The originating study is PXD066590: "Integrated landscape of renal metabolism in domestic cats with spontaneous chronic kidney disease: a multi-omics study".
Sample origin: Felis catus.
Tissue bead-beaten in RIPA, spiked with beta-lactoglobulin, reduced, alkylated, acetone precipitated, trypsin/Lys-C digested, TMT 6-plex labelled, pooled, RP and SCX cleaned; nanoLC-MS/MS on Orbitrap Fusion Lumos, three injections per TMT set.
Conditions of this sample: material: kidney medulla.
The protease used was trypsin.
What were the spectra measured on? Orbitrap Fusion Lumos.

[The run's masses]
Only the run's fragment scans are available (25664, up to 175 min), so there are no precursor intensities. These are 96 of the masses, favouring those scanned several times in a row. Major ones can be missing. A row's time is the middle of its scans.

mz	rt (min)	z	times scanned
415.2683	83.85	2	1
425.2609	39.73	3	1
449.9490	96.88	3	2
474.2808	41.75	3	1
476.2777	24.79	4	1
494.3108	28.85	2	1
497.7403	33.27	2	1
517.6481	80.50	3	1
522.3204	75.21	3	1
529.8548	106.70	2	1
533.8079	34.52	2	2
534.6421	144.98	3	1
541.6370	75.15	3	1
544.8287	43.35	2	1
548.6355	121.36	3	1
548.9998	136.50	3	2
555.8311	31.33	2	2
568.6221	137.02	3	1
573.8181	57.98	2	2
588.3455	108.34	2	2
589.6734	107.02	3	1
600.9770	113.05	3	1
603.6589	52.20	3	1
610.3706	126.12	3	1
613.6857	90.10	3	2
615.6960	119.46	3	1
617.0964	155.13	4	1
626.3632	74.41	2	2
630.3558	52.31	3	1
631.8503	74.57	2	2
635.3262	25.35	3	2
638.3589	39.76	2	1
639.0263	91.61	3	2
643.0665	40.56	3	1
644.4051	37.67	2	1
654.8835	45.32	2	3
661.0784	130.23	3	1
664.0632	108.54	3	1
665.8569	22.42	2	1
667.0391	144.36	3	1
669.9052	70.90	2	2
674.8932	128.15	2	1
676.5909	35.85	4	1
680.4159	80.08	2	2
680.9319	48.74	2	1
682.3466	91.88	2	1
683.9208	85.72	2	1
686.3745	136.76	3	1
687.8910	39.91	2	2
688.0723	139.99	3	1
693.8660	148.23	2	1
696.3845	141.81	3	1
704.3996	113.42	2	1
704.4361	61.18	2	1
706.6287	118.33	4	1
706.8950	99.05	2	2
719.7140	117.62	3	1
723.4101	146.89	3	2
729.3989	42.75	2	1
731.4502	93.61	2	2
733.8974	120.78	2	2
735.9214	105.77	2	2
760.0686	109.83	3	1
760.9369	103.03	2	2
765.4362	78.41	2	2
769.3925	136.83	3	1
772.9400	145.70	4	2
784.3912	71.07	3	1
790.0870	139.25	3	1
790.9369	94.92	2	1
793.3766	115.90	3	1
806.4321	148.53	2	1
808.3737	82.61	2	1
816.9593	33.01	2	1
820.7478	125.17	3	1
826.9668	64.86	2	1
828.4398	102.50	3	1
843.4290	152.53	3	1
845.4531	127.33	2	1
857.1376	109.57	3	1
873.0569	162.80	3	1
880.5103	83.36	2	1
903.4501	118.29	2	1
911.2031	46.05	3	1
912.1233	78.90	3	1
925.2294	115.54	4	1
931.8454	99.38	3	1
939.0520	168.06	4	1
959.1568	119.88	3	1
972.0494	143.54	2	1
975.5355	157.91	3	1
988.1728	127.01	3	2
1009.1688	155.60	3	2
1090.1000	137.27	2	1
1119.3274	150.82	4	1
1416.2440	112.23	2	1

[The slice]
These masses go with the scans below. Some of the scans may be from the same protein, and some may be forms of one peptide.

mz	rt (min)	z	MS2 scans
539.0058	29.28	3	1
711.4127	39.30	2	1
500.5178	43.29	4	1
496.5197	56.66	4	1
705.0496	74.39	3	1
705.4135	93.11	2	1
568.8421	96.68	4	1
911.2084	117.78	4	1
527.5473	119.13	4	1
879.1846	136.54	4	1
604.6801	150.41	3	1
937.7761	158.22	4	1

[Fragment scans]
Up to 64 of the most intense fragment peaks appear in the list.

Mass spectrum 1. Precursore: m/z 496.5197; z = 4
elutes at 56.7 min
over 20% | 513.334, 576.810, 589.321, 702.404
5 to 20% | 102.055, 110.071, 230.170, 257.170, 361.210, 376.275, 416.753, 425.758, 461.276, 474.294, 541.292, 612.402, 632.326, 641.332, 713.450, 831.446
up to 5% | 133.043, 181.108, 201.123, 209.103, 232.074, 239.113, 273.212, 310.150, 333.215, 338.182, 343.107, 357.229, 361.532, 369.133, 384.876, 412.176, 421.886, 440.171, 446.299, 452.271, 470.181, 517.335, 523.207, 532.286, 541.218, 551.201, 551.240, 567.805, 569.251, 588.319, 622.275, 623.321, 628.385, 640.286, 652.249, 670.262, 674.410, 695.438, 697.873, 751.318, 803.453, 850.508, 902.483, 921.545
Match: [TMT6plex]-MIDIEAC[Carbamidomethyl]AHTVHK[TMT6plex] (prob. 0.99)
Explained peaks:
376.275 y1 +K[TMT6plex]
513.334 y2 +H
257.170 y2 2+
612.402 y3 +V
713.450 y4 +T
357.229 y4 2+
850.508 y5 +H
425.758 y5 2+
921.545 y6 +A
461.276 y6 2+
541.292 y7 2+ +C[Carbamidomethyl]
576.810 y8 2+ +A
384.876 y8 3+
641.332 y9 2+ +E
697.873 y10 2+ +I
361.210 b1 +[TMT6plex]-M
474.294 b2 +I
589.321 b3 +D
702.404 b4 +I
831.446 b5 +E
902.483 b6 +A
695.438 y4-H2O
416.753 y5-H2O 2+
452.271 y6-H2O 2+
532.286 y7-H2O 2+
567.805 y8-H2O 2+
632.326 y9-H2O 2+
333.215 a1
446.299 a2
674.410 a4
803.453 a5
181.108 internal AH-CO
201.123 internal TV
209.103 internal AH
232.074 internal AC[Carbamidomethyl]
239.113 internal HT
310.150 internal AHT
338.182 internal HTV
369.133 internal C[Carbamidomethyl]AH
440.171 internal AC[Carbamidomethyl]AH
470.181 internal C[Carbamidomethyl]AHT
102.055 immonium E
110.071 immonium H
133.043 immonium C(cam)
230.170 whole tag

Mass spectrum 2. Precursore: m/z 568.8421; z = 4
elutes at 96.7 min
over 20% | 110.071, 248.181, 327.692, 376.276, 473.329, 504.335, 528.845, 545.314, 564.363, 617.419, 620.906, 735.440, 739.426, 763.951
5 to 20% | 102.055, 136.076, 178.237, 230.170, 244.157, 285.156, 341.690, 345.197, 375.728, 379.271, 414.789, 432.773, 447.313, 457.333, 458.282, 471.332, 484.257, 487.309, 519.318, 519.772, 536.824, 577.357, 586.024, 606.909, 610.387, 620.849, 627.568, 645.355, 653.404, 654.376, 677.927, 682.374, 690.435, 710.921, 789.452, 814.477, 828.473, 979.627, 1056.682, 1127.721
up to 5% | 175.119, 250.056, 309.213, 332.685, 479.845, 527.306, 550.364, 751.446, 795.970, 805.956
Match: [TMT6plex]-K[TMT6plex]VAAIDALNDGELQK[TMT6plex] (prob. 0.99)
Explained peaks:
376.276 y1 +K[TMT6plex]
504.335 y2 +Q
617.419 y3 +L
309.213 y3 2+
379.271 b3 2+ +[TMT6plex]-K[TMT6plex]VA
414.789 b4 2+ +A
471.332 b5 2+ +I
1056.682 b6 +D
528.845 b6 2+
1127.721 b7 +A
564.363 b7 2+
620.906 b8 2+ +L
677.927 b9 2+ +N
735.440 b10 2+ +D
763.951 b11 2+ +G
828.473 b12 2+ +E
487.309 y2-NH3
244.157 y2-NH3 2+
102.055 immonium E
230.170 whole tag

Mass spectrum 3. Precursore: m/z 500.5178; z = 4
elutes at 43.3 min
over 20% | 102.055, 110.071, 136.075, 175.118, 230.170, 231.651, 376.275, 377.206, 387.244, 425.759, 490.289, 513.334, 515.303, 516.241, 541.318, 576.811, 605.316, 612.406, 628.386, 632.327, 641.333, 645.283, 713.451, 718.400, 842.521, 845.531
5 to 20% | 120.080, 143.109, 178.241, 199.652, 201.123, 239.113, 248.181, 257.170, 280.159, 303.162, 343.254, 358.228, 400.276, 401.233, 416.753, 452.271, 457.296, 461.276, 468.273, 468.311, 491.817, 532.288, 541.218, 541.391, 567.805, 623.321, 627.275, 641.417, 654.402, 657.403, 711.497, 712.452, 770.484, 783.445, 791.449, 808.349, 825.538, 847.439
Compared with scan 1, the neutral mass is about 15.99 Da heavier. Recurring here: that scan's y2, y2 2+, y3, y4, y5 2+, y6 2+, y8 2+ and y9 2+. Moved by the same mass: that scan's b1 to 377.206, b2 to 490.289, b3 to 605.316, b4 to 718.400, b5 to 847.439.
Match: [TMT6plex]-M[Oxidation]IDIEAC[Carbamidomethyl]AHTVHK[TMT6plex] (prob. 0.99)
Explained peaks:
376.275 y1 +K[TMT6plex]
513.334 y2 +H
257.170 y2 2+
612.406 y3 +V
713.451 y4 +T
425.759 y5 2+ +H
461.276 y6 2+ +A
576.811 y8 2+ +AC[Carbamidomethyl]
641.333 y9 2+ +E
377.206 b1 +[TMT6plex]-M[Oxidation]
490.289 b2 +I
605.316 b3 +D
718.400 b4 +I
847.439 b5 +E
416.753 y5-H2O 2+
452.271 y6-H2O 2+
532.288 y7-H2O 2+
567.805 y8-H2O 2+
632.327 y9-H2O 2+
541.318 b3-CH4SO
654.402 b4-CH4SO
783.445 b5-CH4SO
102.055 immonium E
110.071 immonium H
230.170 whole tag

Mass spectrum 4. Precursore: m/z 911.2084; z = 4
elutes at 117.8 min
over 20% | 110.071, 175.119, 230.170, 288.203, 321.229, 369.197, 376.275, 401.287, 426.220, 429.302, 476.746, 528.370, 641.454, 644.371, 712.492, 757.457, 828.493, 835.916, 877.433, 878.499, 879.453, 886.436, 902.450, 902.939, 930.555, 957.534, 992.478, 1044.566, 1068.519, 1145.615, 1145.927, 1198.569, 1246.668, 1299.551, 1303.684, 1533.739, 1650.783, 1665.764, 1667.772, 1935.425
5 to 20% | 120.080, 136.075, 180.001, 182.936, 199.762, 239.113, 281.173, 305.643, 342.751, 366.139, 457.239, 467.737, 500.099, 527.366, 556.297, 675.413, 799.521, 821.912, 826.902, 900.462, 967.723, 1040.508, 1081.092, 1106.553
Match: K[TMT6plex]AVLASMDNENMHTPDIGGQGTTSEAIQDIIR (prob. 0.99)
Explained peaks:
175.119 y1 +R
288.203 y2 +I
401.287 y3 +I
644.371 y5 +QD
757.457 y6 +I
828.493 y7 +A
957.534 y8 +E
1044.566 y9 +S
1145.615 y10 +T
1246.668 y11 +T
1303.684 y12 +G
429.302 b2 +K[TMT6plex]A
528.370 b3 +V
641.454 b4 +L
321.229 b4 2+
712.492 b5 +A
799.521 b6 +S
930.555 b7 +M
835.916 b13 2+
886.436 b14 2+ +T
992.478 b16 2+ +PD
1198.569 b21 2+
826.902 b13-H2O 2+
877.433 b14-H2O 2+
1040.508 b17-NH3 2+
1068.519 b18-H2O 2+
239.113 internal HT
110.071 immonium H
230.170 whole tag

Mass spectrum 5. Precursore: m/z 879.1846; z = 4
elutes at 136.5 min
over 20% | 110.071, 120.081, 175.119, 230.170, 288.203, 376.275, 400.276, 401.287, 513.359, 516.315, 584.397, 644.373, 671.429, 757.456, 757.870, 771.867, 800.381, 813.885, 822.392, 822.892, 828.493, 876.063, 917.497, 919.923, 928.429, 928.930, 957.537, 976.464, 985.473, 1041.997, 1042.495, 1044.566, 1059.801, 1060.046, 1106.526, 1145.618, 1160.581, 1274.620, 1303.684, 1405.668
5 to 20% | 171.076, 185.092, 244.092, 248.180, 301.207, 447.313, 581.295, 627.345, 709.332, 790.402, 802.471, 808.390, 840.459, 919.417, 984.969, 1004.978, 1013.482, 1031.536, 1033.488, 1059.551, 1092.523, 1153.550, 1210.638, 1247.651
Compared with scan 4, this peptide measures about 128.10 Da lighter. Shared peaks include that scan's y3, y5, y6, y7, y8, y9, y10 and y12. Moved by the same mass: that scan's b2 to 301.207 (b1 here), b3 to 400.276 (b2 here), b4 to 513.359 (b3 here), b5 to 584.397 (b4 here), b6 to 671.429 (b5 here).
Match: [TMT6plex]-AVLASMDNENMHTPDIGGQGTTSEAIQDIIR (prob. 0.99)
Explained peaks:
175.119 y1 +R
288.203 y2 +I
401.287 y3 +I
516.315 y4 +D
644.373 y5 +Q
757.456 y6 +I
828.493 y7 +A
957.537 y8 +E
1044.566 y9 +S
1145.618 y10 +T
1303.684 y12 +GT
301.207 b1 +[TMT6plex]-A
400.276 b2 +V
513.359 b3 +L
584.397 b4 +A
671.429 b5 +S
802.471 b6 +M
917.497 b7 +D
1031.536 b8 +N
1160.581 b9 +E
1274.620 b10 +N
1405.668 b11 +M
771.867 b12 2+ +H
822.392 b13 2+ +T
928.429 b15 2+ +PD
984.969 b16 2+ +I
1013.482 b17 2+ +G
1041.997 b18 2+ +G
627.345 y5-NH3
919.417 b15-H2O 2+
919.923 b15-NH3 2+
976.464 b16-NH3 2+
1004.978 b17-NH3 2+
1033.488 b18-NH3 2+
244.092 internal NE
110.071 immonium H
230.170 whole tag
822.892 b13 2+ isotope
928.930 b15 2+ isotope
985.473 b16 2+ isotope
1042.495 b18 2+ isotope

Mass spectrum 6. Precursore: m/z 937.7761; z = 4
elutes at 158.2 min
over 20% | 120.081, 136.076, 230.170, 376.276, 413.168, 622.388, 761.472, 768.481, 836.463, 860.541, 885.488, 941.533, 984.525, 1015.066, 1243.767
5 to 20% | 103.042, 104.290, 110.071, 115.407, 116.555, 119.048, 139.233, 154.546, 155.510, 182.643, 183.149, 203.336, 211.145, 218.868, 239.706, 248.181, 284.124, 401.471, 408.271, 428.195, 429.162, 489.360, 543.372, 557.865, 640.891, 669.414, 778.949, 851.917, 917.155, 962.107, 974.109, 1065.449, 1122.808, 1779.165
Match: [TMT6plex]-K[TMT6plex]LDVSIEPSEDPLFPADELYGIVGTNLK[TMT6plex] isolated at M+1 (prob. 0.90)
Explained peaks:
376.276 y1 +K[TMT6plex]
489.360 y2 +L
761.472 y5 +GTN
860.541 y6 +V
408.271 b3 2+ +[TMT6plex]-K[TMT6plex]LD
557.865 b6 2+ +VSI
1243.767 b7 +E
622.388 b7 2+
778.949 b10 2+ +PSE
836.463 b11 2+ +D
941.533 b13 2+ +PL
1015.066 b14 2+ +F
183.149 internal PL-CO
211.145 internal PL
284.124 internal PAD
413.168 internal PADE
429.162 internal PSED
120.081 immonium F
136.076 immonium Y
230.170 whole tag

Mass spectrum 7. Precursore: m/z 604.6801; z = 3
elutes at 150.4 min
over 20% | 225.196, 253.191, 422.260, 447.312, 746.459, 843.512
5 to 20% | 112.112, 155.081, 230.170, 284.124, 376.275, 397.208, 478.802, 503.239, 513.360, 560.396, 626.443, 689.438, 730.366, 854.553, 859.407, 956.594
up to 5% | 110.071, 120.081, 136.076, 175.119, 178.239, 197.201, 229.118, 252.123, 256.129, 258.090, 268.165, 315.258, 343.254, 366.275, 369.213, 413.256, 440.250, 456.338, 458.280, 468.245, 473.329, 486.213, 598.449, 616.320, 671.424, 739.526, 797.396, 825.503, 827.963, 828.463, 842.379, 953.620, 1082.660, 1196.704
Match: [TMT6plex]-LLGILDVENIPC[Carbamidomethyl]AR (prob. 0.99)
Explained peaks:
175.119 y1 +R
503.239 y4 +PC[Carbamidomethyl]A
252.123 y4 2+
616.320 y5 +I
730.366 y6 +N
859.407 y7 +E
343.254 b1 +[TMT6plex]-L
456.338 b2 +L
513.360 b3 +G
626.443 b4 +I
739.526 b5 +L
854.553 b6 +D
953.620 b7 +V
1082.660 b8 +E
1196.704 b9 +N
486.213 y4-NH3
842.379 y7-NH3
315.258 a1
598.449 a4
230.170 whole tag

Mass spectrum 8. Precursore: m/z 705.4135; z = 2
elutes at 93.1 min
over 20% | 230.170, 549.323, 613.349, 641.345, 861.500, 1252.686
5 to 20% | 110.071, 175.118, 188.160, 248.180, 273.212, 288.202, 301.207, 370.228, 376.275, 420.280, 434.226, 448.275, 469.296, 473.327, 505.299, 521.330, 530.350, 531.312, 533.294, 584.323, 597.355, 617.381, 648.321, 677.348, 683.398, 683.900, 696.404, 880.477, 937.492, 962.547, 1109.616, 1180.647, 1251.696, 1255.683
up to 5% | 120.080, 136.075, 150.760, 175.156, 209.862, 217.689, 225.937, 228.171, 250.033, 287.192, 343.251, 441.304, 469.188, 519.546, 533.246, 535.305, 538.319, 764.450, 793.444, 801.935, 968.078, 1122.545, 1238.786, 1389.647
Match: [TMT6plex]-AFTPFSGPK[TMT6plex] (prob. 0.99)
Explained peaks:
376.275 y1 +K[TMT6plex]
473.327 y2 +P
530.350 y3 +G
617.381 y4 +S
764.450 y5 +F
861.500 y6 +P
962.547 y7 +T
1109.616 y8 +F
301.207 b1 +[TMT6plex]-A
448.275 b2 +F
549.323 b3 +T
793.444 b5 +PF
880.477 b6 +S
937.492 b7 +G
531.312 b3-H2O
273.212 a1
420.280 a2
521.330 a3
696.404 prec-H2O 2+
120.080 immonium F
230.170 whole tag

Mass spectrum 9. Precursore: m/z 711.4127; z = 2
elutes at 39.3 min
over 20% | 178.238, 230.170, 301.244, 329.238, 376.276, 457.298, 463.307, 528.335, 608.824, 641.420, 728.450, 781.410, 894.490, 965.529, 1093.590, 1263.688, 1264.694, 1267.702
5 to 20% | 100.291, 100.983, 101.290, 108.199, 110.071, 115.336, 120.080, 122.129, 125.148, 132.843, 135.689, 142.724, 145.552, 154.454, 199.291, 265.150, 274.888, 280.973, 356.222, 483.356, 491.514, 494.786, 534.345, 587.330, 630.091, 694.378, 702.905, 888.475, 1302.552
Match: [TMT6plex]-VQALSC[Carbamidomethyl]ASK[TMT6plex] (prob. 0.99)
Explained peaks:
376.276 y1 +K[TMT6plex]
463.307 y2 +S
534.345 y3 +A
694.378 y4 +C[Carbamidomethyl]
781.410 y5 +S
894.490 y6 +L
965.529 y7 +A
1093.590 y8 +Q
329.238 b1 +[TMT6plex]-V
457.298 b2 +Q
528.335 b3 +A
641.420 b4 +L
728.450 b5 +S
888.475 b6 +C[Carbamidomethyl]
301.244 a1
702.905 prec-NH3 2+
230.170 whole tag

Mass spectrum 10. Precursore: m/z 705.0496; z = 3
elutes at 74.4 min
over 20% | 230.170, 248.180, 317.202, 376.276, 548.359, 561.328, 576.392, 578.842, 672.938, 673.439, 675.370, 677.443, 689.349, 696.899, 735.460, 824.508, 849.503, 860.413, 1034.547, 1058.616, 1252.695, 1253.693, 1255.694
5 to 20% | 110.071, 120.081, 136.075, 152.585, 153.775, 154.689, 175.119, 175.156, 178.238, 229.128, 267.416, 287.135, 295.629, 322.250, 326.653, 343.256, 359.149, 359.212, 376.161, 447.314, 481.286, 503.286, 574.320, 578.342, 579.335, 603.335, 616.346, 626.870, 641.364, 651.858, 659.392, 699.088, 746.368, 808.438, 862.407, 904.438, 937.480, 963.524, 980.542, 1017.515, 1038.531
Match: [TMT6plex]-C[Carbamidomethyl]LADGNPPPHFTISK[TMT6plex] isolated at M+1 (prob. 0.98)
Explained peaks:
376.276 y1 +K[TMT6plex]
576.392 y3 +IS
677.443 y4 +T
824.508 y5 +F
481.286 y6 2+ +H
1058.616 y7 +P
578.342 y8 2+ +P
626.870 y9 2+ +P
503.286 b2 +[TMT6plex]-C[Carbamidomethyl]L
574.320 b3 +A
689.349 b4 +D
746.368 b5 +G
860.413 b6 +N
675.370 y10-NH3 2+
110.071 immonium H
120.081 immonium F
230.170 whole tag
578.842 y8 2+ isotope

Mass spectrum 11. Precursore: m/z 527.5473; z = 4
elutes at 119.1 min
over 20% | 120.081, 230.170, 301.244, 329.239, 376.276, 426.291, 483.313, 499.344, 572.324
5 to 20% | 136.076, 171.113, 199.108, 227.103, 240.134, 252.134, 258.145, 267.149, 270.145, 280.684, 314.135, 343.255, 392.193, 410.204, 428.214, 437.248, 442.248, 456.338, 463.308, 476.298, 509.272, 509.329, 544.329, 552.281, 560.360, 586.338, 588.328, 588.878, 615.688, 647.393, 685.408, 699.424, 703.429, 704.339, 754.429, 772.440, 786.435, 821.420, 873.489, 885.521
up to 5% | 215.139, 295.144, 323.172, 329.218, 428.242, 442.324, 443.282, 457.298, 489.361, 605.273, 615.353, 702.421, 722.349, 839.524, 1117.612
Match: [TMT6plex]-VNELSLYSVPESPSK[TMT6plex] (prob. 0.99)
Explained peaks:
376.276 y1 +K[TMT6plex]
463.308 y2 +S
560.360 y3 +P
280.684 y3 2+
647.393 y4 +S
873.489 y6 +PE
437.248 y6 2+
329.239 b1 +[TMT6plex]-V
443.282 b2 +N
572.324 b3 +E
685.408 b4 +L
772.440 b5 +S
885.521 b6 +L
428.242 y6-H2O 2+
754.429 b5-H2O
1117.612 b8-H2O
301.244 a1
544.329 a3
199.108 internal PE-CO
227.103 internal PE
314.135 internal PES
136.076 immonium Y
230.170 whole tag

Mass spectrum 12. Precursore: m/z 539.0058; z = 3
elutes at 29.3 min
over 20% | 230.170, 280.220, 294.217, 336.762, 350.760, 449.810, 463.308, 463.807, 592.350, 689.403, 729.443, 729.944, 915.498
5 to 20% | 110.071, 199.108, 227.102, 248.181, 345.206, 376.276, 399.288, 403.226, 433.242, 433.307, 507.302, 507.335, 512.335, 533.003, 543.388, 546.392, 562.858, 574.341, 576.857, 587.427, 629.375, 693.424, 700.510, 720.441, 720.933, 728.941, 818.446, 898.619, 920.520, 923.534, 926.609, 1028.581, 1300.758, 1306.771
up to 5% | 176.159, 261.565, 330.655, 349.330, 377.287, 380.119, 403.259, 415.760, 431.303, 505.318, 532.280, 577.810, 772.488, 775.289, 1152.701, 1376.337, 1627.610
Match: [TMT6plex]-K[TMT6plex]LPEPESK[TMT6plex] (prob. 0.99)
Explained peaks:
376.276 y1 +K[TMT6plex]
463.308 y2 +S
592.350 y3 +E
689.403 y4 +P
345.206 y4 2+
818.446 y5 +E
915.498 y6 +P
1028.581 y7 +L
587.427 b1 +[TMT6plex]-K[TMT6plex]
294.217 b1 2+
700.510 b2 +L
350.760 b2 2+
399.288 b3 2+ +P
926.609 b4 +E
463.807 b4 2+
512.335 b5 2+ +P
1152.701 b6 +E
576.857 b6 2+
574.341 y3-H2O
898.619 a4
533.003 prec-H2O 3+
199.108 internal PE-CO
227.102 internal PE
230.170 whole tag

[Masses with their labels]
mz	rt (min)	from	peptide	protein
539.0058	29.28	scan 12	[TMT6plex]-K[TMT6plex]LPEPESK[TMT6plex]	MCAM
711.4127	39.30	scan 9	[TMT6plex]-VQALSC[Carbamidomethyl]ASK[TMT6plex]	EF-hand domain family member D1 (A0ABI7YDQ4)
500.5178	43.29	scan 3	[TMT6plex]-M[Oxidation]IDIEAC[Carbamidomethyl]AHTVHK[TMT6plex]	CTH
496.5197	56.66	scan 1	[TMT6plex]-MIDIEAC[Carbamidomethyl]AHTVHK[TMT6plex]	CTH
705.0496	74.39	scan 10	[TMT6plex]-C[Carbamidomethyl]LADGNPPPHFTISK[TMT6plex] isolated at M+1	MCAM
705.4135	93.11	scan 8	[TMT6plex]-AFTPFSGPK[TMT6plex]	PEPD
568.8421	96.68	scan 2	[TMT6plex]-K[TMT6plex]VAAIDALNDGELQK[TMT6plex]	ST13
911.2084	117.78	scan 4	K[TMT6plex]AVLASMDNENMHTPDIGGQGTTSEAIQDIIR	IDH3G
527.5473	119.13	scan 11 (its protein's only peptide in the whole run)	[TMT6plex]-VNELSLYSVPESPSK[TMT6plex]	APOO (rests on one peptide)
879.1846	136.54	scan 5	[TMT6plex]-AVLASMDNENMHTPDIGGQGTTSEAIQDIIR	IDH3G
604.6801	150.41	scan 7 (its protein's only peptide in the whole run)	[TMT6plex]-LLGILDVENIPC[Carbamidomethyl]AR	COX20 (rests on one peptide)
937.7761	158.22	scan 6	[TMT6plex]-K[TMT6plex]LDVSIEPSEDPLFPADELYGIVGTNLK[TMT6plex] isolated at M+1	MCCC2

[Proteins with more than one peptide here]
- Scans 4 and 5: 2 peptides of Isocitrate dehydrogenase [NAD] subunit, mitochondrial (IDH3G, A0ABI7VT04). These scans cover residues 348-379 of its 391 residues.
- Scans 10 and 12: 2 peptides of Melanoma cell adhesion molecule (MCAM, A0ABI7YRR8). These scans cover residues 272-286 and 543-550 of its 685 residues.